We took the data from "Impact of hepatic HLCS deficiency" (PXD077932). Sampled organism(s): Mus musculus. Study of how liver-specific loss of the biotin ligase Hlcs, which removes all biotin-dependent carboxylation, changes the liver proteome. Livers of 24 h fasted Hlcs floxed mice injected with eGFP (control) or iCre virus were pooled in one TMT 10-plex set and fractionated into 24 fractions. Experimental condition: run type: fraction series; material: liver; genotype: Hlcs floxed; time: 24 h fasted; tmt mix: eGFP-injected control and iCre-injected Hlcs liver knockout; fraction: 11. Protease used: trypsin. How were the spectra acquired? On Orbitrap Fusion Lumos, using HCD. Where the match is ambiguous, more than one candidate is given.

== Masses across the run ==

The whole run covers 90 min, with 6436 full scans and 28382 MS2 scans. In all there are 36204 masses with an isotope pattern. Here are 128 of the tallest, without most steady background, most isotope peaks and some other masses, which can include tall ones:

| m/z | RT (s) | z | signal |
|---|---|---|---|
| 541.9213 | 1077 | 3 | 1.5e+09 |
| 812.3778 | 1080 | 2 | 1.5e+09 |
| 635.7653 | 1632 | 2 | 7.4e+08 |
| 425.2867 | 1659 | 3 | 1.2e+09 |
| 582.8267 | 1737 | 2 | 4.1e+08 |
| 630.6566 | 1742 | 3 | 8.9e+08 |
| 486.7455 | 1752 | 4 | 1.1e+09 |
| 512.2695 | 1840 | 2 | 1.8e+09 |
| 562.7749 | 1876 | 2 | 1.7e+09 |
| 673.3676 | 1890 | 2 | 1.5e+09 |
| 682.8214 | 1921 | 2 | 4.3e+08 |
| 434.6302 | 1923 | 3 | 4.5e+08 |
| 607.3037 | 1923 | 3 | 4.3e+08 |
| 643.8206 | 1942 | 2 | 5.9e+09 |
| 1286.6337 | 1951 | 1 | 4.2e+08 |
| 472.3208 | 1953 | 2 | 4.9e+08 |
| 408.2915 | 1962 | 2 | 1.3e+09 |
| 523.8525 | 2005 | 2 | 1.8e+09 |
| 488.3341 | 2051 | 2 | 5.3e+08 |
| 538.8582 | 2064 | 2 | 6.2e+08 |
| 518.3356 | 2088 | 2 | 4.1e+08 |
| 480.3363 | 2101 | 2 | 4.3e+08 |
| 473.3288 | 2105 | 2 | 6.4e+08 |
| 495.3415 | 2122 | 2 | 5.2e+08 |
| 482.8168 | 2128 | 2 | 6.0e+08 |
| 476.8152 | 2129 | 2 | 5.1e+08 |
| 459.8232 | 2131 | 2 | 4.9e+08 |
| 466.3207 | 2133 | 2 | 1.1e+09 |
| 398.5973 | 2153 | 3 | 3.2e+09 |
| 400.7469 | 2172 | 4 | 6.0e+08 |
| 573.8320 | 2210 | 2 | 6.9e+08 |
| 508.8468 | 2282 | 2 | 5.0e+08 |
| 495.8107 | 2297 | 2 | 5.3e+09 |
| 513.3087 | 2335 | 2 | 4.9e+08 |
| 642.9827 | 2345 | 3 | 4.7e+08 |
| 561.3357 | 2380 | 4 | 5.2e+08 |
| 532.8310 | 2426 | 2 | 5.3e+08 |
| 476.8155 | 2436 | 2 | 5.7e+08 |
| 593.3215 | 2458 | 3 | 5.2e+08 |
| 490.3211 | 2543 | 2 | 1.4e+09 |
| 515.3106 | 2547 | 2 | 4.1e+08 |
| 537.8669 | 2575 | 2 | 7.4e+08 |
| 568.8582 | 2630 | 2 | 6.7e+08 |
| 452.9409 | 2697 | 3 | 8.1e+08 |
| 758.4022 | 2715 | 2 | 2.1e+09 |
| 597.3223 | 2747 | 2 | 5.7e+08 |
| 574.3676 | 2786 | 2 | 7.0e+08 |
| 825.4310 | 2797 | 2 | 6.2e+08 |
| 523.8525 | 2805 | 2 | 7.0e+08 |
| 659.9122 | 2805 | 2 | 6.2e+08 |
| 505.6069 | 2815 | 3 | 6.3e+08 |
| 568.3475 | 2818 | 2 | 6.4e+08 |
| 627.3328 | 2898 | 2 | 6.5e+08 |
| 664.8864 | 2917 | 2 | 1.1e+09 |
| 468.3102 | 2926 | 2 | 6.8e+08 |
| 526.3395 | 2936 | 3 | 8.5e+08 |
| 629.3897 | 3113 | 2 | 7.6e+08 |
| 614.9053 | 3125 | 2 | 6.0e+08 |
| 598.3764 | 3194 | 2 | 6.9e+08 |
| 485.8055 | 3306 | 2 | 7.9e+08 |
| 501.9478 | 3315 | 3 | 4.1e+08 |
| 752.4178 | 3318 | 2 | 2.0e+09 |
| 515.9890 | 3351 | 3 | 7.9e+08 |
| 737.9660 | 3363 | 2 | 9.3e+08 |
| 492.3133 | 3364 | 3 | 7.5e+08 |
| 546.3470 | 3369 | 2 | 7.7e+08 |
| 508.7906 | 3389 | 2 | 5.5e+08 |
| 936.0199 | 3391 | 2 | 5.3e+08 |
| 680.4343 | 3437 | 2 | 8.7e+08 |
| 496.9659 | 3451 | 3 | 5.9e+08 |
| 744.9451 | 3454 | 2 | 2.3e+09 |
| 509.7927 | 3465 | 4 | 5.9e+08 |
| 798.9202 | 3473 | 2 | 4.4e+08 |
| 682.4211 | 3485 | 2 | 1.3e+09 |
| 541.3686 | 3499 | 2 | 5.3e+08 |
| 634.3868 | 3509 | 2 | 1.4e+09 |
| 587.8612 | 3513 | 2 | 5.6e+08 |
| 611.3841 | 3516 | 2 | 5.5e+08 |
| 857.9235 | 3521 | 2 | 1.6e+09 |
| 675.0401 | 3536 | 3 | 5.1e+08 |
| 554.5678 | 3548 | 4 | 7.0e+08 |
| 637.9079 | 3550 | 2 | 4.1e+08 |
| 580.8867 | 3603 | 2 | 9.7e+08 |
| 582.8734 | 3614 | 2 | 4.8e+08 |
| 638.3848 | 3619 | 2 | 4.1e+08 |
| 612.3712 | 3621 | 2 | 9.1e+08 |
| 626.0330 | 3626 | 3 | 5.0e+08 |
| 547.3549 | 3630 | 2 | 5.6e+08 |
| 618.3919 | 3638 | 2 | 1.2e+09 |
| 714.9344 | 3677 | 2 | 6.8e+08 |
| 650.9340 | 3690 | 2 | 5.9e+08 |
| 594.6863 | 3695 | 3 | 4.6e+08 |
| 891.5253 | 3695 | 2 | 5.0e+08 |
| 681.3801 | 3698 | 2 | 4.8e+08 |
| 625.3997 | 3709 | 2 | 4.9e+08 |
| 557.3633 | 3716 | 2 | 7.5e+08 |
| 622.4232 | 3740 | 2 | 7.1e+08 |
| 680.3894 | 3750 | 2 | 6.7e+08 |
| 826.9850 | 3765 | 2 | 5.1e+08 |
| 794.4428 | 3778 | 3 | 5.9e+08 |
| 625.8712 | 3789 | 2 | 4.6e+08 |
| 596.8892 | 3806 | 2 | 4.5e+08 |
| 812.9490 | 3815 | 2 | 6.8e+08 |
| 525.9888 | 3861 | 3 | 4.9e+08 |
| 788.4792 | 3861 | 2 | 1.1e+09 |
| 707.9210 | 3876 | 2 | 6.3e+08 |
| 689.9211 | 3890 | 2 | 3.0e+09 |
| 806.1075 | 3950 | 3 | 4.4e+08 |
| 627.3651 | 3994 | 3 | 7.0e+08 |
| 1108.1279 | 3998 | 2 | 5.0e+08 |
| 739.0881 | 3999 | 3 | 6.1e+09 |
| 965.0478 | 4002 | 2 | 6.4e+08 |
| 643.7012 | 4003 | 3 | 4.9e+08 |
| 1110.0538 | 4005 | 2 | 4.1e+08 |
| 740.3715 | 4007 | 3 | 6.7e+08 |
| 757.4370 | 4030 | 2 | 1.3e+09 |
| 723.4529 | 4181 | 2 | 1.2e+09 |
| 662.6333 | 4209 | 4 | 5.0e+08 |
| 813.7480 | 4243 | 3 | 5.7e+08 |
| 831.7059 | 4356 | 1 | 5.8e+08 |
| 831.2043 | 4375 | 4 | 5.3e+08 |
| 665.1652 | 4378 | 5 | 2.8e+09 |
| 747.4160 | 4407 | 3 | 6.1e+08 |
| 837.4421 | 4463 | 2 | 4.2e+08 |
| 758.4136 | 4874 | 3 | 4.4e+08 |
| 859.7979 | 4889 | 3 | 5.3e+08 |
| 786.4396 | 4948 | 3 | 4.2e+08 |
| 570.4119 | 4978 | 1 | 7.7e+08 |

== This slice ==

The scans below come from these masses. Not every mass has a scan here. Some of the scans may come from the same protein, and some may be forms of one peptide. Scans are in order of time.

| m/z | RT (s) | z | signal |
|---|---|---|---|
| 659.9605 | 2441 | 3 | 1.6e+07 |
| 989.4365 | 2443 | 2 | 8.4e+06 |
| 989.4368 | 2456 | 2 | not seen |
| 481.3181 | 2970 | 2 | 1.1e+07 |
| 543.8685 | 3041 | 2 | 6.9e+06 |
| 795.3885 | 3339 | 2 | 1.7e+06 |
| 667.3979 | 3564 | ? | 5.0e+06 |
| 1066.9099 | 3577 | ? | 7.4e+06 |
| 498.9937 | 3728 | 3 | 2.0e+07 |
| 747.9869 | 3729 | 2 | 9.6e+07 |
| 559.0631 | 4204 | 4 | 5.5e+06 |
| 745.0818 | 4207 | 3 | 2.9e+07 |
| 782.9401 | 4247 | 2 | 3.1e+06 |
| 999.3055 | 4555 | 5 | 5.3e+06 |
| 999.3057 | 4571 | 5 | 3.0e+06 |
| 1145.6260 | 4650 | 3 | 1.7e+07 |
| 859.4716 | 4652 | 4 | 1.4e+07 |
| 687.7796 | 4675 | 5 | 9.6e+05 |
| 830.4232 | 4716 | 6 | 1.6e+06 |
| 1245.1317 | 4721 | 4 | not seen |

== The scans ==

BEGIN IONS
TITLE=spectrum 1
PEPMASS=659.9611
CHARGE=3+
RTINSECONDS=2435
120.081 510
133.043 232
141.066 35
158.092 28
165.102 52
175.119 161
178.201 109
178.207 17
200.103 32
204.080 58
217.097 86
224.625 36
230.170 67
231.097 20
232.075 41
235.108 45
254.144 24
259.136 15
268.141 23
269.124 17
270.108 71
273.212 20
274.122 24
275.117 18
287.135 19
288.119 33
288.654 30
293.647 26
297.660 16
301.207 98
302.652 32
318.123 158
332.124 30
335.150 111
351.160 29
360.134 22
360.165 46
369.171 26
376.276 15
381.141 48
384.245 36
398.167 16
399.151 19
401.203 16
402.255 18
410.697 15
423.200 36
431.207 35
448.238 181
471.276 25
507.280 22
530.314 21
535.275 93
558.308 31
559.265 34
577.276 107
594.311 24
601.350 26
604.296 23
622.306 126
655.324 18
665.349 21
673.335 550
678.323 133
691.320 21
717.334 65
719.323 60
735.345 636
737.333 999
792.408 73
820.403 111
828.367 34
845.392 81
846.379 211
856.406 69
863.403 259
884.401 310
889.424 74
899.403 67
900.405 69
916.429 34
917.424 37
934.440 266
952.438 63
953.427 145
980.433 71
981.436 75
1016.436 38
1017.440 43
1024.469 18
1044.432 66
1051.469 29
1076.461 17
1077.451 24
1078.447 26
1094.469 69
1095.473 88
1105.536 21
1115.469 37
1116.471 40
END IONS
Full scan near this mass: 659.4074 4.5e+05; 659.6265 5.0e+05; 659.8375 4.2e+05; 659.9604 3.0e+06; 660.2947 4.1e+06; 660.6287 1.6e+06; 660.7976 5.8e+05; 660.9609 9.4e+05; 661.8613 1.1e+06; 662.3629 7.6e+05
Annotation: 120.08 [imm F] | 133.04 [imm C(cam)] | 158.09 [y1-NH3] | 175.12 [y1] | 200.10 [internal AQ] | 204.08 [internal C(cam)A-CO] | 230.17 [cleaved tag] | 231.10 [internal TE] | 232.08 [internal C(cam)A] | 269.12 [internal QGT-H2O] | 270.11 [internal GTE-H2O] | 273.21 [a1] | 274.12 [internal IC(cam)] | 287.14 [internal QGT] | 288.12 [internal GTE] | 301.21 [b1] | 318.12 [y2-NH3] | 335.15 [y2] | 360.13 [internal C(cam)AQ] | 384.25 [b2-CH4SO] | 401.20 [internal GTEI] | 423.20 [y7-H2O++] | 431.21 [y3-NH3] | 448.24 [b2] | 471.28 [b3-CH4SO] | 507.28 [a3] | 535.28 [b3] | 558.31 [b4-CH4SO] | 559.27 [y4-H2O] | 577.28 [y4] | 594.31 [a4] | 604.30 [b4-H2O] | 622.31 [b4] | 673.34 [b5-CH4SO] | 678.32 [y5] | 717.33 [y6-H2O] | 719.32 [b5-H2O] | 735.35 [y6] | 737.33 [b5] | 820.40 [b6-CH4SO] | 845.39 [y7-H2O] | 846.38 [y7-NH3] | 856.41 [a6] | 863.40 [y7] | 884.40 [b6] | 916.43 [y8-H2O] | 934.44 [y8] | 980.43 [b7-CH4SO] | 981.44 [b7-CH4SO 13C] | 1016.44 [a7] | 1017.44 [a7 13C] | 1044.43 [b7] | 1051.47 [b8-CH4SO] | 1076.46 [y9-H2O] | 1077.45 [y9-NH3] | 1078.45 [y9-NH3 13C] | 1094.47 [y9] | 1095.47 [y9 13C] | 1115.47 [b8] | 1116.47 [b8 13C]
Assignment: (tmt)-AM(ox)SSDFC(cam)AQGTEIC(cam)R [0.99]
Protein: Peroxisomal acyl-coenzyme A oxidase 2 (Acox2, Q9QXD1)

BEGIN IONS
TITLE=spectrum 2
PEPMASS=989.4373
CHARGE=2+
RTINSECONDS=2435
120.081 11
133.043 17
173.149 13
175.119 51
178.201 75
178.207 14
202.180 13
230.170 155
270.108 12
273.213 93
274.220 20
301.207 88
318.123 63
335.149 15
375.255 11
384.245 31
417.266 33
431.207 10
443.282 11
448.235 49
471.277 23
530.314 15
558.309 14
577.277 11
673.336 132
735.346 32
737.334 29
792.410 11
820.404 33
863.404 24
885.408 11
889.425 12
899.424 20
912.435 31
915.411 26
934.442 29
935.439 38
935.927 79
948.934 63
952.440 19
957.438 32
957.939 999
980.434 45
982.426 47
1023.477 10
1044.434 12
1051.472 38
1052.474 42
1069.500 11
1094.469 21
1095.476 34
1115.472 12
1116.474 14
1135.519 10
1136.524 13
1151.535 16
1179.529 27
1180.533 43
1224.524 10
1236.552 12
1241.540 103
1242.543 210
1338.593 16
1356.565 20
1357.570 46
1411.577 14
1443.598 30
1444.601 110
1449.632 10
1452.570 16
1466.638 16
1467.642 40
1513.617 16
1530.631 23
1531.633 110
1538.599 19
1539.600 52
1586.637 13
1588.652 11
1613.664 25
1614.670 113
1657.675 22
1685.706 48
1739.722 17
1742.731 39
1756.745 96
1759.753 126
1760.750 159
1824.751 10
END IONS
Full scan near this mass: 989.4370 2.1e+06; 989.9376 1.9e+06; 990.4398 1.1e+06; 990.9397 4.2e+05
The same neutral mass as scan 1, in a different charge state and at about the same time. Shared peaks include scan 1's b8, y1, y2, y4, y6, y7, y8 and y9.
Annotation: 120.08 [imm F] | 133.04 [imm C(cam)] | 175.12 [y1] | 230.17 [cleaved tag] | 273.21 [a1] | 301.21 [b1] | 318.12 [y2-NH3] | 335.15 [y2] | 384.25 [b2-CH4SO] | 431.21 [y3-NH3] | 471.28 [b3-CH4SO] | 558.31 [b4-CH4SO] | 577.28 [y4] | 673.34 [b5-CH4SO] | 735.35 [y6] | 737.33 [b5] | 820.40 [b6-CH4SO] | 863.40 [y7] | 934.44 [y8] | 957.44 [parent-CH4SO++] | 980.43 [parent-H2O++] | 1044.43 [b7] | 1051.47 [b8-CH4SO] | 1052.47 [b8-CH4SO 13C] | 1094.47 [y9] | 1115.47 [b8] | 1116.47 [b8 13C] | 1179.53 [b9-CH4SO] | 1224.52 [y10-NH3] | 1236.55 [b10-CH4SO] | 1241.54 [y10] | 1356.57 [y11] | 1443.60 [y12] | 1466.64 [b12-CH4SO] | 1513.62 [b12-NH3] | 1530.63 [b12] | 1613.66 [y14-CH4SO]
Assignment: (tmt)-AM(ox)SSDFC(cam)AQGTEIC(cam)R [0.99]
Protein: Peroxisomal acyl-coenzyme A oxidase 2 (Acox2, Q9QXD1)

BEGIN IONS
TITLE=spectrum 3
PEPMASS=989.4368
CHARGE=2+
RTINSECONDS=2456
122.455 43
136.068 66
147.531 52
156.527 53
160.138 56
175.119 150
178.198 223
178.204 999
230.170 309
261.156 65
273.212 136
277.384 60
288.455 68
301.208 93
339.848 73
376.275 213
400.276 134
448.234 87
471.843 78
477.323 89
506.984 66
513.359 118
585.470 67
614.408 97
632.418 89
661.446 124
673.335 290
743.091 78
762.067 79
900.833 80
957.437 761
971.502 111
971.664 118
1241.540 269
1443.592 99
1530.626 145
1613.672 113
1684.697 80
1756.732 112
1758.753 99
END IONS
The same precursor as scan 2 and at about the same time. Shared peaks include that scan's b1, b12, y1, y10 and y12.
Annotation: 175.12 [y1] | 230.17 [cleaved tag] | 273.21 [a1] | 301.21 [b1] | 448.23 [b2] | 673.34 [b5-CH4SO] | 957.44 [parent-CH4SO++] | 1241.54 [y10] | 1443.59 [y12] | 1530.63 [b12] | 1613.67 [y14-CH4SO]
Assignment: (tmt)-AM(ox)SSDFC(cam)AQGTEIC(cam)R [0.90]
Protein: Peroxisomal acyl-coenzyme A oxidase 2 (Acox2, Q9QXD1)

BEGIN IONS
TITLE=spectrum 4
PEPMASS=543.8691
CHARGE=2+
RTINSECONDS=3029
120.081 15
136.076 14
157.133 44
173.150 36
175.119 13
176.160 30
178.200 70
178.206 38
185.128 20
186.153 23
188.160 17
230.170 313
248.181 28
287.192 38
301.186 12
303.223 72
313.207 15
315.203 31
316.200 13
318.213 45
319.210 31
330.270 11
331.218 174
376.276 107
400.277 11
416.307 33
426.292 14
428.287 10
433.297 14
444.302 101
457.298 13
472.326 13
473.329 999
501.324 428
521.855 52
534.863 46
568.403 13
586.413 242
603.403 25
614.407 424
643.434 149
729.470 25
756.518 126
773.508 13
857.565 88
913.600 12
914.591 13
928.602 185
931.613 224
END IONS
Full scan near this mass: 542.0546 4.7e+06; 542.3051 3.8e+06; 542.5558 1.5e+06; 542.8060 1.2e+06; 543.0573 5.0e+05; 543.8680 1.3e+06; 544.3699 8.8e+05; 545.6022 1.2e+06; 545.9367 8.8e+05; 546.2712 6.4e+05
Annotation: 175.12 [y1] | 230.17 [cleaved tag] | 303.22 [a1] | 313.21 [y6-NH3++] | 331.22 [b1] | 416.31 [a2] | 426.29 [b2-H2O] | 444.30 [b2] | 472.33 [y4] | 586.41 [a4] | 614.41 [b4]
Assignment: (tmt)-TLAVLALR selected as M+1 [0.15]; TAIK(tmt)IRR [0.10]

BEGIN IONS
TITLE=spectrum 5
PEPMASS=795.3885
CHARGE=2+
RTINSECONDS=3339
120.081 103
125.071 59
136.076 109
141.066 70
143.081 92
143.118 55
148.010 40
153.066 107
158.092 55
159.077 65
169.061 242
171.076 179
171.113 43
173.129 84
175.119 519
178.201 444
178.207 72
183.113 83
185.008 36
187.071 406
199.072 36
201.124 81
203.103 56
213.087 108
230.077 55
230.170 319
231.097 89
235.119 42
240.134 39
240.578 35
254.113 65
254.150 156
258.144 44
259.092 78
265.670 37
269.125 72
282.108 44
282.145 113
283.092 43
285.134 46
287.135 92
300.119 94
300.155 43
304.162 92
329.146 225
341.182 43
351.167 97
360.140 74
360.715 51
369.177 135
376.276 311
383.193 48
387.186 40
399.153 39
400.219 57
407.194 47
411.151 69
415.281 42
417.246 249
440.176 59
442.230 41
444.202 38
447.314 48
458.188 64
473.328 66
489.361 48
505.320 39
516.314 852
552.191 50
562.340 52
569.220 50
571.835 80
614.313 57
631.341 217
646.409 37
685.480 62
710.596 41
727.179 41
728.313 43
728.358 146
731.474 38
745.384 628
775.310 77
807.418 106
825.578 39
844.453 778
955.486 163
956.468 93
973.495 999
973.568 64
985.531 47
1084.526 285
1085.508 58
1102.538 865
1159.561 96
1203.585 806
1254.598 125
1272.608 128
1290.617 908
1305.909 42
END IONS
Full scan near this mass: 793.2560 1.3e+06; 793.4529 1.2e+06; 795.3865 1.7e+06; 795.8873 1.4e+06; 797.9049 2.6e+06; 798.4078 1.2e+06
Annotation: 143.12 [internal GL-CO] | 158.09 [y1-NH3] | 159.08 [a2] | 169.06 [b2-H2O] | 171.11 [internal GL] | 173.13 [internal LS-CO] | 175.12 [y1] | 183.11 [internal LS-H2O] | 187.07 [b2] | 201.12 [internal LS] | 203.10 [internal TE-CO] | 213.09 [internal TE-H2O] | 230.08 [internal ND] | 231.10 [internal TE] | 240.13 [internal GLS-H2O] | 258.14 [internal GLS] | 259.09 [internal EE] | 282.15 [b3-H2O] | 287.14 [y2-NH3] | 300.16 [b3] | 304.16 [y2] | 329.15 [internal VND] | 360.14 [internal TEE] | 369.18 [b4-H2O] | 387.19 [b4] | 400.22 [y3-NH3] | 417.25 [y3] | 442.23 [internal NDVL] | 458.19 [internal EVND] | 516.31 [y4] | 614.31 [y5-NH3] | 631.34 [y5] | 728.31 [b7-H2O] | 728.36 [y6-NH3] | 745.38 [y6] | 844.45 [y7] | 955.49 [y8-H2O] | 956.47 [y8-NH3] | 973.50 [y8] | 1084.53 [y9-H2O] | 1085.51 [y9-NH3] | 1102.54 [y9] | 1203.59 [y10] | 1272.61 [y11-H2O] | 1290.62 [y11]
Assignment: EGLSTEEVNDVLER [0.99]
Protein: Utrophin (Utrn, E9Q6R7)

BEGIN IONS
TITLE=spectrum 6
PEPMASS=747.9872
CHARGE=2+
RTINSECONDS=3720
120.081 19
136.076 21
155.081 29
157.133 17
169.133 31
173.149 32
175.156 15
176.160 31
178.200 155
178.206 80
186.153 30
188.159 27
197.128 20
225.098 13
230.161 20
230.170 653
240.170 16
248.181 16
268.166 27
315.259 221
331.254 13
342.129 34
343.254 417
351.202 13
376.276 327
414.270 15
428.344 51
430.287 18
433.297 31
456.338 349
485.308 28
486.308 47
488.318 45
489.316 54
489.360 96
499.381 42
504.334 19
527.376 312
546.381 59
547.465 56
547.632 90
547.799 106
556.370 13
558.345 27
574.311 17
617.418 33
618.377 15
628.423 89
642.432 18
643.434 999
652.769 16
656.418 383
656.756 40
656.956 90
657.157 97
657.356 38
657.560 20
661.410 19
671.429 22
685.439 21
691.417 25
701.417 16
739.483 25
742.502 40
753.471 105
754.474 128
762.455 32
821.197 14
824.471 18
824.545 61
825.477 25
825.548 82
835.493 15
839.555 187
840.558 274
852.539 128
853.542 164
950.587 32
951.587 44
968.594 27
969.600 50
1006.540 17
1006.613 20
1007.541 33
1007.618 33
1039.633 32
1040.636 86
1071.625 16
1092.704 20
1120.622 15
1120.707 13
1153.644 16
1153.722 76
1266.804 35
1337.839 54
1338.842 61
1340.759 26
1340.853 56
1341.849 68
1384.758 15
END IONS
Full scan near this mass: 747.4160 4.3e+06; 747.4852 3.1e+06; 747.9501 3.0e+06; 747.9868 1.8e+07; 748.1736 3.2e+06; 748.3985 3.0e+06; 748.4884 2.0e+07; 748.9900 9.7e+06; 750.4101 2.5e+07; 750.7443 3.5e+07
Annotation: 155.08 [internal PG] | 169.13 [internal PV-CO] | 197.13 [internal PV] | 230.17 [cleaved tag] | 268.17 [internal PGI] | 315.26 [a1] | 343.25 [b1] | 351.20 [internal PVPG] | 376.28 [y1] | 428.34 [a2] | 456.34 [b2] | 489.36 [y2] | 499.38 [a3] | 527.38 [b3] | 546.38 [y3] | 628.42 [a4] | 643.43 [y4] | 656.42 [b4] | 742.50 [y5] | 753.47 [b5] | 824.55 [a6] | 839.56 [y6] | 852.54 [b6] | 950.59 [y7-H2O] | 968.59 [y7] | 1006.61 [b8] | 1039.63 [y8]
Assignment: (tmt)-LLAEPVPGIK(tmt) [0.99]
Protein: Ubiquitin-conjugating enzyme E2 N (Ube2n, P61089)

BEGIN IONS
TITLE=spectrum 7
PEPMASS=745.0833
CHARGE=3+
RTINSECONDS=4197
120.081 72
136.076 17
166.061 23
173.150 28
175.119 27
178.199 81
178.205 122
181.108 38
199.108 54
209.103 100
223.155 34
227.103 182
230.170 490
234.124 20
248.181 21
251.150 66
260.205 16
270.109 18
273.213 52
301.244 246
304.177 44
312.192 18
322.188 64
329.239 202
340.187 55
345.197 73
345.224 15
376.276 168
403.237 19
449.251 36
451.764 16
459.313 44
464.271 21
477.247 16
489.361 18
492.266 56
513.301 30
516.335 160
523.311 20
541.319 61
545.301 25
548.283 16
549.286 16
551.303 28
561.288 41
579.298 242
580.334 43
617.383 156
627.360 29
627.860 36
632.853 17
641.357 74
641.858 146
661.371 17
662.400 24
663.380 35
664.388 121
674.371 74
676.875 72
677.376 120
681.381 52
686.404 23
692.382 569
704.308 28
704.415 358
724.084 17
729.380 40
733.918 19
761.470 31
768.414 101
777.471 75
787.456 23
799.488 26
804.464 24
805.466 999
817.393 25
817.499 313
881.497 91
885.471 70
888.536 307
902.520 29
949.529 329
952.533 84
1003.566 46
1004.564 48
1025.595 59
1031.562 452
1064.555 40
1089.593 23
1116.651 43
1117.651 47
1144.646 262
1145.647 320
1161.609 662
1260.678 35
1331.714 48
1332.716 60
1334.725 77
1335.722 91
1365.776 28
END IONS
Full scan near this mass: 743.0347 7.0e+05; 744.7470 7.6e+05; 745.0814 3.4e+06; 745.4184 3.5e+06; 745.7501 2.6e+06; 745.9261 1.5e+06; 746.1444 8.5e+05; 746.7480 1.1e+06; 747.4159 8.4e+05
Annotation: 120.08 [imm F] | 230.17 [cleaved tag] | 322.19 [internal LHA] | 340.19 [internal LPE] | 345.20 [b1] | 376.28 [y1] | 459.31 [y2-CH4SO] | 464.27 [a2] | 477.25 [internal PELH] | 492.27 [b2] | 513.30 [y8-CH4SO++] | 516.34 [y3-CH4SO] | 523.31 [y2] | 545.30 [y8++] | 548.28 [internal PELHA] | 551.30 [a3] | 561.29 [b3-H2O] | 579.30 [b3] | 580.33 [y3] | 617.38 [y4-CH4SO] | 641.36 [b9++] | 661.37 [internal PELHAL] | 664.39 [a4] | 674.37 [b4-H2O] | 676.88 [b10++] | 681.38 [y4] | 692.38 [b4] | 704.42 [y5-CH4SO] | 768.41 [y5] | 777.47 [a5] | 787.46 [b5-H2O] | 805.47 [b5] | 817.50 [y6-CH4SO] | 881.50 [y6] | 888.54 [y7-CH4SO] | 902.52 [b6] | 952.53 [y7] | 1003.57 [a7] | 1004.56 [a7 13C] | 1025.60 [y8-CH4SO] | 1031.56 [b7] | 1089.59 [y8] | 1116.65 [a8] | 1117.65 [a8 13C] | 1144.65 [b8] | 1145.65 [b8 13C] | 1331.71 [y10] | 1332.72 [y10 13C] | 1334.73 [b10-H2O] | 1335.72 [b10-H2O 13C]
Assignment: (tmt)-DFSLLPELHALSTGM(ox)K(tmt) [0.99]
Protein: Peroxisomal acyl-coenzyme A oxidase 2 (Acox2, Q9QXD1)

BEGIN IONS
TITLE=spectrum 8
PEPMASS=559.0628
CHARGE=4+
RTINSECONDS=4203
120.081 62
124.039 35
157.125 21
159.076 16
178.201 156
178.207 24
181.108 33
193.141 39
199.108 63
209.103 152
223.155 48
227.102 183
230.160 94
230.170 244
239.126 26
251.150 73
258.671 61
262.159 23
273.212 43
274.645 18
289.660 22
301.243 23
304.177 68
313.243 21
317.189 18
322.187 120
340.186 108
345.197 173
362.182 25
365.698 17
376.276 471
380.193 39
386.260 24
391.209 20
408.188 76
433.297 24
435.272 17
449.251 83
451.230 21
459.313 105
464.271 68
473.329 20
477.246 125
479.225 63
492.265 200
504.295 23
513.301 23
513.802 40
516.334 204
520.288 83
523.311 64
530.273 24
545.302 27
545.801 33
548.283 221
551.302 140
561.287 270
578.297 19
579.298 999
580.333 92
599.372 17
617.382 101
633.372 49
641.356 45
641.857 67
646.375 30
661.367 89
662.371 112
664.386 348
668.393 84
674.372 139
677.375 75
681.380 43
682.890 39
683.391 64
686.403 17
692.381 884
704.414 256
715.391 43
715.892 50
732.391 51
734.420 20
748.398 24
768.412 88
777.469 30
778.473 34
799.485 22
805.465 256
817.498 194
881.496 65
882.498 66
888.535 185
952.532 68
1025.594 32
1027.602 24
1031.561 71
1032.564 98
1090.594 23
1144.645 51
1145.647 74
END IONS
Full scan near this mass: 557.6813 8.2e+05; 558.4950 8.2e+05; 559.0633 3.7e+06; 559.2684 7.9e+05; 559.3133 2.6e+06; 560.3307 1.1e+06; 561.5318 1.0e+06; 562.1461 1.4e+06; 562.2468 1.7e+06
Same neutral mass as scan 7, at another charge and at about the same time. Shared peaks include that scan's y1, y2, y3, y4, y5, y6, y7 and y8++.
Annotation: 120.08 [imm F] | 159.08 [internal TG] | 181.11 [internal HA-CO] | 199.11 [internal PE-CO] | 209.10 [internal HA] | 223.16 [internal LH-CO] | 227.10 [internal PE] | 230.16 [y2-CH4SO++] | 230.17 [cleaved tag] | 251.15 [internal LH] | 262.16 [y2++] | 322.19 [internal LHA] | 340.19 [internal LPE] | 345.20 [b1] | 362.18 [internal ELH-H2O] | 376.28 [y1] | 380.19 [internal ELH] | 435.27 [internal LHAL] | 451.23 [internal ELHA] | 459.31 [y2-CH4SO] | 464.27 [a2] | 477.25 [internal PELH] | 492.27 [b2] | 513.30 [y8-CH4SO++] | 516.33 [y3-CH4SO] | 523.31 [y2] | 545.30 [y8++] | 545.80 [y8++ 13C] | 548.28 [internal PELHA] | 551.30 [a3] | 561.29 [b3-H2O] | 579.30 [b3] | 580.33 [y3] | 617.38 [y4-CH4SO] | 641.36 [b9++] | 641.86 [b9++ 13C] | 661.37 [internal PELHAL] | 664.39 [a4] | 674.37 [b4-H2O] | 681.38 [y4] | 692.38 [b4] | 704.41 [y5-CH4SO] | 768.41 [y5] | 777.47 [a5] | 805.47 [b5] | 817.50 [y6-CH4SO] | 881.50 [y6] | 882.50 [y6 13C] | 888.54 [y7-CH4SO] | 952.53 [y7] | 1025.59 [y8-CH4SO] | 1031.56 [b7] | 1144.65 [b8]
Assignment: (tmt)-DFSLLPELHALSTGM(ox)K(tmt) [0.99]
Protein: Peroxisomal acyl-coenzyme A oxidase 2 (Acox2, Q9QXD1)

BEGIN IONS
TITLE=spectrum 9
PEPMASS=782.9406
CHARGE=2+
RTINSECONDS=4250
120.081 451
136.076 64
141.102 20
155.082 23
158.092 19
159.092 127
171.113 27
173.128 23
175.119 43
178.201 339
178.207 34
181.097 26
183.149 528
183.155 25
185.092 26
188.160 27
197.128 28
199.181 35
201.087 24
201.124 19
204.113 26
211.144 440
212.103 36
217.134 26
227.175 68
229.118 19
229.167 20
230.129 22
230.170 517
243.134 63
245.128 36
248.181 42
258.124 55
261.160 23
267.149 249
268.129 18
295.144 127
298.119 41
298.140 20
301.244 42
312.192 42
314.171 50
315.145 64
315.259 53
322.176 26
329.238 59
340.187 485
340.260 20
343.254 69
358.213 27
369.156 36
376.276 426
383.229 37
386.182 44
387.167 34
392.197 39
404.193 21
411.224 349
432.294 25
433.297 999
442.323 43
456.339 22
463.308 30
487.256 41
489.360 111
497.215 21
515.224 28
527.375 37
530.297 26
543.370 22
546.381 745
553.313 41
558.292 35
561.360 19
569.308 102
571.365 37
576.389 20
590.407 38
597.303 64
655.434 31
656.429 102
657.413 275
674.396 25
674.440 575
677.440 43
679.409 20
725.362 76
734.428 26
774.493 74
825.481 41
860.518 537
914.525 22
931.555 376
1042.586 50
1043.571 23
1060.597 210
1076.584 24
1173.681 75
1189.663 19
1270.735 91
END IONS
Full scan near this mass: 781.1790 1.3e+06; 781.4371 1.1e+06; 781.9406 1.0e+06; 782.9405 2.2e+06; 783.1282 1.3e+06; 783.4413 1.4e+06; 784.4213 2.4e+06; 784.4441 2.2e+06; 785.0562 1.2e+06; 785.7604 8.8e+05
Annotation: 120.08 [imm F] | 159.09 [imm W] | 171.11 [internal IG] | 183.15 [internal PL-CO] | 201.09 [internal EA] | 211.14 [internal PL] | 217.13 [internal FP-CO] | 230.13 [internal AW-CO] | 230.17 [cleaved tag] | 243.13 [internal LE] | 245.13 [internal FP] | 258.12 [internal AW] | 267.15 [a2] | 295.14 [b2] | 314.17 [internal LEA] | 315.15 [internal WQ] | 322.18 [internal PLE-H2O] | 340.19 [internal PLE] | 358.21 [internal FPL] | 369.16 [internal EAW-H2O] | 376.28 [y1] | 386.18 [internal AWQ] | 387.17 [internal EAW] | 392.20 [b3] | 411.22 [internal PLEA] | 433.30 [y2] | 487.26 [internal FPLE] | 515.22 [internal EAWQ] | 546.38 [y3] | 597.30 [internal PLEAW] | 656.43 [y4-H2O] | 657.41 [y4-NH3] | 674.44 [y4] | 725.36 [internal PLEAWQ] | 860.52 [y5] | 914.53 [y6-NH3] | 931.56 [y6] | 1042.59 [y7-H2O] | 1043.57 [y7-NH3] | 1060.60 [y7] | 1173.68 [y8] | 1270.74 [y9]
Assignment: FFPLEAWQIGK(tmt) [0.99]
Protein: D-dopachrome decarboxylase (Ddt, O35215)

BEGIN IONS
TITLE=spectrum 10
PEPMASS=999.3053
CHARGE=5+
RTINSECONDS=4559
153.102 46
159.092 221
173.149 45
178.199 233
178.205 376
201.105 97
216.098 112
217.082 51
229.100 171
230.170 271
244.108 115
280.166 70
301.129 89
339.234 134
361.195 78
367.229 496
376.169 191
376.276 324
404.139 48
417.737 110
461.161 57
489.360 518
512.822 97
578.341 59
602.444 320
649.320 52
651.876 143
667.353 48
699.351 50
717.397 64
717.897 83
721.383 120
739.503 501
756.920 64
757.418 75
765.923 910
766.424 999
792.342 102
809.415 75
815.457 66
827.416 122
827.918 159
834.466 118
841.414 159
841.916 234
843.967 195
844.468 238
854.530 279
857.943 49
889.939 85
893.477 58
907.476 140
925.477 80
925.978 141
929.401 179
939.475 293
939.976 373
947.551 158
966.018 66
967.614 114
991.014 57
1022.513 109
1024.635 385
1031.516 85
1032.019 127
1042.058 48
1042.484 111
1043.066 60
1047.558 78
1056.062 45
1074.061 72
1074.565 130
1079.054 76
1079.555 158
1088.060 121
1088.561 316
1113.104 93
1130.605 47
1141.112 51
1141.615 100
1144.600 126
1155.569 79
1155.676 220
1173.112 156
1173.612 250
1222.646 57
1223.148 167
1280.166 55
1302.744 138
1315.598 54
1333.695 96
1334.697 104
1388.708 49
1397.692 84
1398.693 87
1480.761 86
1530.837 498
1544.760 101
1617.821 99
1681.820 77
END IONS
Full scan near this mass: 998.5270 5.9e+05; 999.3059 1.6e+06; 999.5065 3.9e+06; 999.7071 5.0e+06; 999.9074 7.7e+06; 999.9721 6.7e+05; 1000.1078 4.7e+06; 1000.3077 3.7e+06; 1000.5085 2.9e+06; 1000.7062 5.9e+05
Annotation: 159.09 [imm W] | 201.11 [internal PM-CO] | 216.10 [internal NT] | 217.08 [internal TD] | 229.10 [internal PM] | 230.17 [cleaved tag] | 244.11 [internal GW] | 301.13 [internal GWG] | 339.23 [a1] | 361.20 [b4++] | 367.23 [b1] | 376.17 [internal PMF] | 376.28 [y1] | 404.14 [internal C(cam)GW] | 417.74 [b5++] | 461.16 [internal C(cam)GWG] | 489.36 [y2] | 512.82 [y7++] | 578.34 [y8++] | 602.44 [y3] | 651.88 [y9++] | 699.35 [b10++] | 717.40 [y10++] | 717.90 [y10++ 13C] | 721.38 [b4] | 739.50 [y4] | 756.92 [y11-H2O++] | 757.42 [y11-H2O++ 13C] | 765.92 [y11++] | 766.42 [y11++ 13C] | 815.46 [y12++] | 834.47 [b5] | 841.41 [b12++] | 841.92 [b12++ 13C] | 843.97 [y13++] | 844.47 [y13++ 13C] | 854.53 [y5] | 889.94 [b13++] | 925.48 [b23+++] | 939.48 [b14++] | 939.98 [b14++ 13C] | 947.55 [b6] | 967.61 [y6] | 1022.51 [b16-H2O++] | 1024.64 [y7] | 1031.52 [b16++] | 1032.02 [b16++ 13C] | 1079.05 [b17-H2O++] | 1079.56 [b17-NH3++] | 1088.06 [b17++] | 1144.60 [b18++] | 1155.68 [y8] | 1173.11 [b19++] | 1173.61 [b19++ 13C] | 1222.65 [b20++] | 1302.74 [y9] | 1333.70 [b10-CH4SO] | 1334.70 [b10-CH4SO 13C] | 1397.69 [b10] | 1398.69 [b10 13C] | 1480.76 [b11-CH4SO] | 1530.84 [y11] | 1544.76 [b11] | 1617.82 [b12-CH4SO] | 1681.82 [b12]
Assignment: (tmt)-HPQELLTSM(ox)DFHPVPSIIGVNTDEC(cam)GWGVPMFMGLDHIIK(tmt) [0.99]
Protein: Pyrethroid hydrolase Ces2a (Ces2a, Q8QZR3)

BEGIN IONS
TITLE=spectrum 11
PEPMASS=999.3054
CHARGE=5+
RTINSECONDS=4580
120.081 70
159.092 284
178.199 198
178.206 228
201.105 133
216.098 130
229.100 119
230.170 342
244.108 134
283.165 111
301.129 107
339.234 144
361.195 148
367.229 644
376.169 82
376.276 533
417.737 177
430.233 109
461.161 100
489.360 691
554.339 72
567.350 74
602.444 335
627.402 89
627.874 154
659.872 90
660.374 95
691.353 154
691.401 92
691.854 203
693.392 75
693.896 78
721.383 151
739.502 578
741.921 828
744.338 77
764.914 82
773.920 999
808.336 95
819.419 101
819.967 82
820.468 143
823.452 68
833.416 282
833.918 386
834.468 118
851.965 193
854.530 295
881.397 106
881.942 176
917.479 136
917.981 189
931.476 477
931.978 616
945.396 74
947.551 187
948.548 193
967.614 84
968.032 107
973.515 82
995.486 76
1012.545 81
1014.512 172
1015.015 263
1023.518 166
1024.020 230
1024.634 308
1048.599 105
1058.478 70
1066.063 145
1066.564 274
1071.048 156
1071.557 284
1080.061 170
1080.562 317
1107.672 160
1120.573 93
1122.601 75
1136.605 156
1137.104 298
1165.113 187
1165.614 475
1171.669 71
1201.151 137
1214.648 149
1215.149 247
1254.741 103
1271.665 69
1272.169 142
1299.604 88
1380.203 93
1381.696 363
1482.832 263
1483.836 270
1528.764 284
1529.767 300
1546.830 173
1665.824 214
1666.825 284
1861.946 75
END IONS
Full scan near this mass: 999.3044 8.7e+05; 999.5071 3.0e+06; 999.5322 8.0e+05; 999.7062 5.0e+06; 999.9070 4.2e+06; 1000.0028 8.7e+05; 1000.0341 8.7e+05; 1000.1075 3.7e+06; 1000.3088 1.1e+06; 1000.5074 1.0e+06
Same precursor as scan 10 and at about the same time. A modification may sit on another residue here, which would move the fragments between the two sites. Recurring here: scan 10's b6, y1, y2, y3, y4, y5, y6 and y7.
Annotation: 120.08 [imm F] | 159.09 [imm W] | 201.11 [internal PM-CO] | 216.10 [internal NT] | 229.10 [internal PM] | 230.17 [cleaved tag] | 244.11 [internal GW] | 301.13 [internal GWG] | 339.23 [a1] | 361.20 [b4++] | 367.23 [b1] | 376.17 [internal PMF] | 376.28 [y1] | 417.74 [b5++] | 461.16 [internal C(cam)GWG] | 489.36 [y2] | 567.35 [internal PSIIGV] | 602.44 [y3] | 627.87 [y9-CH4SO++] | 659.87 [y9++] | 660.37 [y9++ 13C] | 691.35 [b10++] | 691.85 [b10++ 13C] | 693.39 [a4] | 721.38 [b4] | 739.50 [y4] | 741.92 [y11-CH4SO++] | 764.91 [y11-H2O++] | 773.92 [y11++] | 819.97 [y13-CH4SO++] | 820.47 [y13-CH4SO++ 13C] | 823.45 [y12++] | 833.42 [b12++] | 833.92 [b12++ 13C] | 834.47 [b5] | 851.97 [y13++] | 854.53 [y5] | 881.94 [b13++] | 931.48 [b14++] | 931.98 [b14++ 13C] | 947.55 [b6] | 948.55 [b6 13C] | 967.61 [y6] | 973.52 [y15++] | 1014.51 [b16-H2O++] | 1015.02 [b16-NH3++] | 1023.52 [b16++] | 1024.02 [b16++ 13C] | 1024.63 [y7] | 1048.60 [b7] | 1071.05 [b17-H2O++] | 1071.56 [b17-NH3++] | 1080.06 [b17++] | 1080.56 [b17++ 13C] | 1107.67 [y8-CH4SO] | 1136.61 [b18++] | 1137.10 [b18++ 13C] | 1165.11 [b19++] | 1165.61 [b19++ 13C] | 1171.67 [y8] | 1214.65 [b20++] | 1215.15 [b20++ 13C] | 1254.74 [y9-CH4SO] | 1271.67 [b21++] | 1272.17 [b21++ 13C] | 1381.70 [b10] | 1482.83 [y11-CH4SO] | 1483.84 [y11-CH4SO 13C] | 1528.76 [b11] | 1529.77 [b11 13C] | 1546.83 [y11] | 1665.82 [b12] | 1666.83 [b12 13C] | 1861.95 [b14]
Assignment: (tmt)-HPQELLTSMDFHPVPSIIGVNTDEC(cam)GWGVPMFM(ox)GLDHIIK(tmt) [0.98]
Protein: Pyrethroid hydrolase Ces2a (Ces2a, Q8QZR3)

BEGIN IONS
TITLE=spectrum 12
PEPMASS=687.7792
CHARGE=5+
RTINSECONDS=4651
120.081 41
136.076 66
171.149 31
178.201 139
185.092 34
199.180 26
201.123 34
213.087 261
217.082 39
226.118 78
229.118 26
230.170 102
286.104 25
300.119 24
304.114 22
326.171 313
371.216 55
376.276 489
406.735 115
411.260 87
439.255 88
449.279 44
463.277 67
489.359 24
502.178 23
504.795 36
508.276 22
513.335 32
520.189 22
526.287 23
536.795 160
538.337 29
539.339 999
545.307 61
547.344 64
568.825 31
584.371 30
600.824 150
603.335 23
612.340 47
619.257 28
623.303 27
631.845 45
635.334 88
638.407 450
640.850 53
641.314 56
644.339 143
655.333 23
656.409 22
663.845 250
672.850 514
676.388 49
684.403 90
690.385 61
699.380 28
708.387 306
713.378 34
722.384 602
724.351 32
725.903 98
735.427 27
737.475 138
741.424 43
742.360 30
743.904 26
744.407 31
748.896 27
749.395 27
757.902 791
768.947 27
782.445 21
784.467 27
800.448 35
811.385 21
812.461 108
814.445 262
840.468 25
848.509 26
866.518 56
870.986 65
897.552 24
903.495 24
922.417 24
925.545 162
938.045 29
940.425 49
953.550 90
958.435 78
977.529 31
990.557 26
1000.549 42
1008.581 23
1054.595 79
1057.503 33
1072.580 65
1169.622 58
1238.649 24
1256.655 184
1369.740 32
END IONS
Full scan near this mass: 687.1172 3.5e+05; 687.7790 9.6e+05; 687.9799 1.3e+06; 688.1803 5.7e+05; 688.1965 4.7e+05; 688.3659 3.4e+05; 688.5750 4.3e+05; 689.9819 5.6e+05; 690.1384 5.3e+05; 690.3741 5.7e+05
Annotation: 120.08 [imm F] | 136.08 [imm Y] | 185.09 [internal PD-CO] | 201.12 [internal IS] | 213.09 [internal PD] | 217.08 [internal DT] | 229.12 [internal DL] | 230.17 [cleaved tag] | 286.10 [internal SDT-H2O] | 304.11 [internal SDT] | 326.17 [internal LPD] | 371.22 [b5++] | 376.28 [y1] | 406.74 [b6++] | 439.26 [internal LLPD] | 463.28 [b7++] | 526.29 [internal PDLIS] | 536.80 [b8++] | 539.34 [y2] | 547.34 [b3] | 600.82 [b9++] | 635.33 [b10-H2O++] | 638.41 [y3] | 641.31 [internal PDLISD] | 644.34 [b10++] | 656.41 [a4] | 663.85 [b11-H2O++] | 672.85 [b11++] | 684.40 [b4] | 713.38 [b12-H2O++] | 722.38 [b12++] | 737.48 [y4] | 741.42 [b5] | 748.90 [b13-H2O++] | 749.40 [b13-NH3++] | 757.90 [b13++] | 784.47 [a6] | 812.46 [b6] | 814.45 [b14++] | 848.51 [y5-H2O] | 866.52 [y5] | 870.99 [b15++] | 897.55 [a7] | 925.55 [b7] | 953.55 [y6] | 1008.58 [b8-CH4SO] | 1054.60 [y7] | 1072.58 [b8] | 1169.62 [y8] | 1238.65 [y9-H2O] | 1256.66 [y9] | 1369.74 [y10]
Assignment: (tmt)-GLFHGAIM(ox)QSGVALLPDLISDTSEVVYK(tmt) [0.99]
Protein: Pyrethroid hydrolase Ces2a (Ces2a, Q8QZR3)

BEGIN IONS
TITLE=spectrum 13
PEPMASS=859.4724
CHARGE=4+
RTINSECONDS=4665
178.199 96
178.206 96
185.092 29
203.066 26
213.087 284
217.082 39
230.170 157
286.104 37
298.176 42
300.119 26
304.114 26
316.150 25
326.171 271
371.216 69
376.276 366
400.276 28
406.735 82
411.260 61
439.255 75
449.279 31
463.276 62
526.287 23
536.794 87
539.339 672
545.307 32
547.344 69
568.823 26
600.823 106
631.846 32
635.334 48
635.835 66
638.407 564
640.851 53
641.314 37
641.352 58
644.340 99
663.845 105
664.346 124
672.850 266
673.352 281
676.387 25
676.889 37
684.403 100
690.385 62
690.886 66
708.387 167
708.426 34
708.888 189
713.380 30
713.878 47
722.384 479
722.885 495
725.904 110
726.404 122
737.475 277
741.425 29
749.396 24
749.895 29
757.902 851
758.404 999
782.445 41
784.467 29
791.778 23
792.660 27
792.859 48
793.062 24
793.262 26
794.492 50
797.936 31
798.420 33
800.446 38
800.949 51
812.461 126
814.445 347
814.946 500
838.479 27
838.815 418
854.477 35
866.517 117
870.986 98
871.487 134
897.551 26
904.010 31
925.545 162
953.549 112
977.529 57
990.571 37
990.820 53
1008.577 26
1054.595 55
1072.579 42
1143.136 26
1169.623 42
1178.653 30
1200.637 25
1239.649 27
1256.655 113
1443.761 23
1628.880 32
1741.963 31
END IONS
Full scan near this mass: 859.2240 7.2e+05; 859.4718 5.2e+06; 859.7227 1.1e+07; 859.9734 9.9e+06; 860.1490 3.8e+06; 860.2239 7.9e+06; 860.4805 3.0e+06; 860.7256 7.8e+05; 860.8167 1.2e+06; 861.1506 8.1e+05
Same neutral mass as scan 12, in a different charge state and at about the same time. Shared peaks include scan 12's y2, y3, y4, y5, y6, y7, y8 and y9.
Annotation: 185.09 [internal PD-CO] | 203.07 [internal SD] | 213.09 [internal PD] | 217.08 [internal DT] | 230.17 [cleaved tag] | 286.10 [internal SDT-H2O] | 304.11 [internal SDT] | 316.15 [internal ISD] | 326.17 [internal LPD] | 371.22 [b5++] | 376.28 [y1] | 400.28 [b2] | 406.74 [b6++] | 439.26 [internal LLPD] | 463.28 [b7++] | 526.29 [internal PDLIS] | 536.79 [b8++] | 539.34 [y2] | 547.34 [b3] | 600.82 [b9++] | 635.33 [b10-H2O++] | 635.84 [b10-H2O++ 13C] | 638.41 [y3] | 641.31 [internal PDLISD] | 644.34 [b10++] | 663.85 [b11-H2O++] | 664.35 [b11-H2O++ 13C] | 672.85 [b11++] | 673.35 [b11++ 13C] | 684.40 [b4] | 713.38 [b12-H2O++] | 713.88 [b12-NH3++] | 722.38 [b12++] | 722.89 [y25++++] | 737.48 [y4] | 741.43 [b5] | 749.40 [b13-NH3++] | 749.90 [b13-NH3++ 13C] | 757.90 [b13++] | 758.40 [b13++ 13C] | 784.47 [a6] | 812.46 [b6] | 814.45 [b14++] | 814.95 [b14++ 13C] | 866.52 [y5] | 870.99 [b15++] | 871.49 [b15++ 13C] | 897.55 [a7] | 925.55 [b7] | 953.55 [y6] | 1008.58 [b8-CH4SO] | 1054.60 [y7] | 1072.58 [b8] | 1169.62 [y8] | 1200.64 [b9] | 1256.66 [y9] | 1443.76 [b12]
Assignment: (tmt)-GLFHGAIM(ox)QSGVALLPDLISDTSEVVYK(tmt) [0.99]
Protein: Pyrethroid hydrolase Ces2a (Ces2a, Q8QZR3)

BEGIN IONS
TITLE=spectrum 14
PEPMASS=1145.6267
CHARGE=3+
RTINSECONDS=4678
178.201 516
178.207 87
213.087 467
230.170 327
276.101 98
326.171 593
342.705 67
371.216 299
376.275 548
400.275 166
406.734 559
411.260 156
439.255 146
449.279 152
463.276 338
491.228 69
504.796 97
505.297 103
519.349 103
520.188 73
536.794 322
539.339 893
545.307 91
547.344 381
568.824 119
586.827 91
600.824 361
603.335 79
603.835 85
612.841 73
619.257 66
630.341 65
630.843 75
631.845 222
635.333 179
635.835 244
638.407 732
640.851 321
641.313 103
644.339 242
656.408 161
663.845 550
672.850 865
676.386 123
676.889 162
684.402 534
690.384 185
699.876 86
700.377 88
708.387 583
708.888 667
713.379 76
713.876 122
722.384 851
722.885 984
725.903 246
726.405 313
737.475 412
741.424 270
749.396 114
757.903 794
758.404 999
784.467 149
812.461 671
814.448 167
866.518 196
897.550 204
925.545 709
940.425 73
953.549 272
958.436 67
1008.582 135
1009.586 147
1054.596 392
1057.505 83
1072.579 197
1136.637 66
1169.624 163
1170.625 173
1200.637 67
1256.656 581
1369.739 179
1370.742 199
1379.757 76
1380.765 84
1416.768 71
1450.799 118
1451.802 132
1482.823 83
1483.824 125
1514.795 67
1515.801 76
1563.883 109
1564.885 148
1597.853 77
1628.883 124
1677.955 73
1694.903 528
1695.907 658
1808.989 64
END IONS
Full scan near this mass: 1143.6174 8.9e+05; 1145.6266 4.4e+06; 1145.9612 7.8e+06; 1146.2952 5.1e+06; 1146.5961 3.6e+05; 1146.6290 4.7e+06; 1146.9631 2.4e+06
Same neutral mass as scan 12, at another charge and at about the same time. Recurring here: scan 12's y3, y4, y5, y6, y7, y8, y9 and y10.
Annotation: 213.09 [internal PD] | 230.17 [cleaved tag] | 276.10 [internal M(ox)Q] | 326.17 [internal LPD] | 342.71 [b4++] | 371.22 [b5++] | 376.28 [y1] | 400.28 [b2] | 406.73 [b6++] | 439.26 [internal LLPD] | 463.28 [b7++] | 519.35 [a3] | 536.79 [b8++] | 539.34 [y2] | 547.34 [b3] | 600.82 [b9++] | 635.33 [b10-H2O++] | 635.84 [b10-H2O++ 13C] | 638.41 [y3] | 641.31 [internal PDLISD] | 644.34 [b10++] | 656.41 [a4] | 663.85 [b11-H2O++] | 672.85 [b11++] | 684.40 [b4] | 713.38 [b12-H2O++] | 713.88 [b12-NH3++] | 722.38 [b12++] | 722.89 [b12++ 13C] | 737.48 [y4] | 741.42 [b5] | 749.40 [b13-NH3++] | 757.90 [b13++] | 758.40 [b13++ 13C] | 784.47 [a6] | 812.46 [b6] | 814.45 [b14++] | 866.52 [y5] | 897.55 [a7] | 925.55 [b7] | 953.55 [y6] | 1008.58 [b8-CH4SO] | 1009.59 [b8-CH4SO 13C] | 1054.60 [y7] | 1072.58 [b8] | 1136.64 [b9-CH4SO] | 1169.62 [y8] | 1170.63 [y8 13C] | 1200.64 [b9] | 1256.66 [y9] | 1369.74 [y10] | 1370.74 [y10 13C] | 1379.76 [b12-CH4SO] | 1380.77 [b12-CH4SO 13C] | 1450.80 [b13-CH4SO] | 1451.80 [b13-CH4SO 13C] | 1482.82 [y11] | 1483.82 [y11 13C] | 1514.80 [b13] | 1515.80 [b13 13C] | 1563.88 [b14-CH4SO] | 1564.89 [b14-CH4SO 13C] | 1597.85 [y12] | 1694.90 [y13] | 1695.91 [y13 13C]
Assignment: (tmt)-GLFHGAIM(ox)QSGVALLPDLISDTSEVVYK(tmt) [0.99]
Protein: Pyrethroid hydrolase Ces2a (Ces2a, Q8QZR3)

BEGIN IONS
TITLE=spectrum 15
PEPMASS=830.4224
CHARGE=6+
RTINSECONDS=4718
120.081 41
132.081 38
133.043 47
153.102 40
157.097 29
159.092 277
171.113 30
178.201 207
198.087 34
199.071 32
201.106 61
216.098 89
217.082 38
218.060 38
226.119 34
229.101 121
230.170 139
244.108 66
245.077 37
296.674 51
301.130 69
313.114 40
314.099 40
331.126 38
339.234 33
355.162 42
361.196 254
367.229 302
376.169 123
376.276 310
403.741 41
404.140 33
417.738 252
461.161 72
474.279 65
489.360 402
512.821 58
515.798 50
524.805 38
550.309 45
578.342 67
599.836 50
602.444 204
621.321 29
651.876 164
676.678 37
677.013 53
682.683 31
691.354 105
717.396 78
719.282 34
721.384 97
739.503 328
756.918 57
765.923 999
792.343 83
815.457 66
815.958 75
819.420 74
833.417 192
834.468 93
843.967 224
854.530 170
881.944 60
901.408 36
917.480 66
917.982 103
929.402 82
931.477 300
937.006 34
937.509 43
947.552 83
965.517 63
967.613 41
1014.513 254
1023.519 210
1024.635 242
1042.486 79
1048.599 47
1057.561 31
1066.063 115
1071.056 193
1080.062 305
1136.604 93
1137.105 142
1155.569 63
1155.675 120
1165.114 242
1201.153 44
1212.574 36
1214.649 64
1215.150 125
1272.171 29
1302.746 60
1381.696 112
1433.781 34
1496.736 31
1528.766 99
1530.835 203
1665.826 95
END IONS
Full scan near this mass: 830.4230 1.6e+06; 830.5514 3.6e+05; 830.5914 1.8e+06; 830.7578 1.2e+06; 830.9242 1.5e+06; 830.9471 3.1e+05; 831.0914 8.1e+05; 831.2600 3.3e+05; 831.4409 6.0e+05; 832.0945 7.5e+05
Annotation: 120.08 [imm F] | 133.04 [imm C(cam)] | 157.10 [internal GV] | 159.09 [imm W] | 171.11 [internal IG] | 198.09 [internal NT-H2O] | 199.07 [internal TD-H2O] | 201.11 [internal PM-CO] | 216.10 [internal NT] | 217.08 [internal TD] | 218.06 [internal C(cam)G] | 226.12 [internal PQ] | 229.10 [internal PM] | 230.17 [cleaved tag] | 244.11 [internal GW] | 245.08 [internal DE] | 296.67 [b3++] | 301.13 [internal GWG] | 313.11 [internal NTD-H2O] | 331.13 [internal NTD] | 339.23 [a1] | 355.16 [internal PQE] | 361.20 [b4++] | 367.23 [b1] | 376.17 [internal PMF] | 376.28 [y1] | 404.14 [internal C(cam)GW] | 417.74 [b5++] | 461.16 [internal C(cam)GWG] | 474.28 [b6++] | 489.36 [y2] | 512.82 [y7++] | 515.80 [b7-H2O++] | 524.81 [b7++] | 578.34 [y8++] | 602.44 [y3] | 621.32 [b14+++] | 651.88 [y9++] | 682.68 [b16+++] | 691.35 [b10++] | 717.40 [y10++] | 721.38 [b4] | 739.50 [y4] | 756.92 [y11-H2O++] | 765.92 [y11++] | 815.46 [y12++] | 815.96 [y12++ 13C] | 833.42 [b12++] | 834.47 [b5] | 843.97 [y13++] | 854.53 [y5] | 881.94 [b13++] | 931.48 [b14++] | 937.01 [y14++] | 937.51 [y14++ 13C] | 947.55 [b6] | 965.52 [y15++] | 967.61 [y6] | 1014.51 [b16-H2O++] | 1023.52 [b16++] | 1024.64 [y7] | 1048.60 [b7] | 1071.06 [b17-H2O++] | 1080.06 [b17++] | 1136.60 [b18++] | 1137.11 [b18++ 13C] | 1155.68 [y8] | 1165.11 [b19++] | 1214.65 [b20++] | 1215.15 [b20++ 13C] | 1302.75 [y9] | 1381.70 [b10] | 1433.78 [y10] | 1528.77 [b11] | 1530.84 [y11] | 1665.83 [b12]
Assignment: (tmt)-HPQELLTSMDFHPVPSIIGVNTDEC(cam)GWGVPMFMGLDHIIK(tmt) selected as M+1 [0.75]; (tmt)-HPQELLTSMDFHPVPSIIGVN(deam)TDEC(cam)GWGVPMFMGLDHIIK(tmt) [0.20]
Protein: Pyrethroid hydrolase Ces2a (Ces2a, Q8QZR3)

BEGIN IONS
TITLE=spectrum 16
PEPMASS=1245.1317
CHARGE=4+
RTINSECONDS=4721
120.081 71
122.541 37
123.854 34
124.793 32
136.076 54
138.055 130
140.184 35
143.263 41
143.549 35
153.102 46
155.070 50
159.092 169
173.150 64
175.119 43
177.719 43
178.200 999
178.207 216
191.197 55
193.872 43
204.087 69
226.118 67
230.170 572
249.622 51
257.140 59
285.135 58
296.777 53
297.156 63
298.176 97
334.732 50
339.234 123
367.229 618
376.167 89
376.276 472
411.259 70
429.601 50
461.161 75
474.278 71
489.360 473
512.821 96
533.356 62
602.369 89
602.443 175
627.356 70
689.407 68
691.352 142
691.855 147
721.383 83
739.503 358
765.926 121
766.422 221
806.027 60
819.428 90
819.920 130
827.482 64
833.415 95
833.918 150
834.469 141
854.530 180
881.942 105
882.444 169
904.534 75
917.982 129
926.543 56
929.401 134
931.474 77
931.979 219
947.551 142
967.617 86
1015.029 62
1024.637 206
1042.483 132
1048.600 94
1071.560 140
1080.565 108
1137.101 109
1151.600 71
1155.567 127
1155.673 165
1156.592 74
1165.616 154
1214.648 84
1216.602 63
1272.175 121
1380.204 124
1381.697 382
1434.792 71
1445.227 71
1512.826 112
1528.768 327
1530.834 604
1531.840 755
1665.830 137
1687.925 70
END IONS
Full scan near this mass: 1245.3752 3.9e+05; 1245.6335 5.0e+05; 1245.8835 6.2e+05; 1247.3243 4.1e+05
Annotation: 120.08 [imm F] | 159.09 [imm W] | 226.12 [internal PQ] | 230.17 [cleaved tag] | 257.14 [internal FH-CO] | 285.14 [internal FH] | 298.18 [internal PSI] | 339.23 [a1] | 367.23 [b1] | 376.17 [internal PMF] | 376.28 [y1] | 411.26 [internal PSII] | 461.16 [internal C(cam)GWG] | 474.28 [b6++] | 489.36 [y2] | 512.82 [y7++] | 602.44 [y3] | 691.35 [b10++] | 691.86 [b10++ 13C] | 721.38 [b4] | 739.50 [y4] | 765.93 [y11++] | 766.42 [y11++ 13C] | 833.42 [b12++] | 833.92 [b12++ 13C] | 834.47 [b5] | 854.53 [y5] | 881.94 [b13++] | 882.44 [b13++ 13C] | 931.47 [b14++] | 931.98 [b14++ 13C] | 947.55 [b6] | 967.62 [y6] | 1024.64 [y7] | 1048.60 [b7] | 1155.67 [y8] | 1156.59 [b19-NH3++] | 1214.65 [b20++] | 1381.70 [b10] | 1512.83 [y11-H2O] | 1528.77 [b11] | 1530.83 [y11] | 1531.84 [y11 13C] | 1665.83 [b12]
Assignment: (tmt)-HPQELLTSMDFHPVPSIIGVNTDEC(cam)GWGVPMFMGLDHIIK(tmt) selected as M+1 [0.75]; (tmt)-HPQELLTSMDFHPVPSIIGVN(deam)TDEC(cam)GWGVPMFMGLDHIIK(tmt) [0.25]
Protein: Pyrethroid hydrolase Ces2a (Ces2a, Q8QZR3)

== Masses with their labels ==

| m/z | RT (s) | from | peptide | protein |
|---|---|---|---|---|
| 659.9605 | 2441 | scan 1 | (tmt)-AM(ox)SSDFC(cam)AQGTEIC(cam)R | Acox2 |
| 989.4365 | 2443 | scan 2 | (tmt)-AM(ox)SSDFC(cam)AQGTEIC(cam)R | Acox2 |
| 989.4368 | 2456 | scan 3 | (tmt)-AM(ox)SSDFC(cam)AQGTEIC(cam)R | Acox2 |
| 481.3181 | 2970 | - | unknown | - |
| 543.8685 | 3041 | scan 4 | (tmt)-TLAVLALR selected as M+1 (only a guess) | - |
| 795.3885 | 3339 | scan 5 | EGLSTEEVNDVLER | Utrn |
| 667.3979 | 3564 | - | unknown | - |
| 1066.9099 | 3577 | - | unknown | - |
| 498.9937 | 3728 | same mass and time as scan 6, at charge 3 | (tmt)-LLAEPVPGIK(tmt) | Ube2n |
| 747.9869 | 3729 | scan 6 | (tmt)-LLAEPVPGIK(tmt) | Ube2n |
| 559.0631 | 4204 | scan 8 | (tmt)-DFSLLPELHALSTGM(ox)K(tmt) | Acox2 |
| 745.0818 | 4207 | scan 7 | (tmt)-DFSLLPELHALSTGM(ox)K(tmt) | Acox2 |
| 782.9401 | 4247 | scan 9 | FFPLEAWQIGK(tmt) | Ddt |
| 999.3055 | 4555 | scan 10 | (tmt)-HPQELLTSM(ox)DFHPVPSIIGVNTDEC(cam)GWGVPMFMGLDHIIK(tmt) | Ces2a |
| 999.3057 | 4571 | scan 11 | (tmt)-HPQELLTSMDFHPVPSIIGVNTDEC(cam)GWGVPMFM(ox)GLDHIIK(tmt) | Ces2a |
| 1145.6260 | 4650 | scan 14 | (tmt)-GLFHGAIM(ox)QSGVALLPDLISDTSEVVYK(tmt) | Ces2a |
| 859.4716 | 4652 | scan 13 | (tmt)-GLFHGAIM(ox)QSGVALLPDLISDTSEVVYK(tmt) | Ces2a |
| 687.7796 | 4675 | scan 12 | (tmt)-GLFHGAIM(ox)QSGVALLPDLISDTSEVVYK(tmt) | Ces2a |
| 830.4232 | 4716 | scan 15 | (tmt)-HPQELLTSMDFHPVPSIIGVNTDEC(cam)GWGVPMFMGLDHIIK(tmt) selected as M+1 (uncertain) | Ces2a |
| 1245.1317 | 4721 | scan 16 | (tmt)-HPQELLTSMDFHPVPSIIGVNTDEC(cam)GWGVPMFMGLDHIIK(tmt) selected as M+1 (uncertain) | Ces2a |

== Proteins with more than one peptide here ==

- Scans 1, 2, 3, 7 and 8: 2 peptides of Peroxisomal acyl-coenzyme A oxidase 2 (Acox2, Q9QXD1). These scans cover residues 379-409 of its 681 residues.
- Scans 10, 11, 12, 13, 14, 15 and 16: 2 peptides of Pyrethroid hydrolase Ces2a (Ces2a, Q8QZR3). These scans cover residues 244-271 and 321-360 of its 558 residues.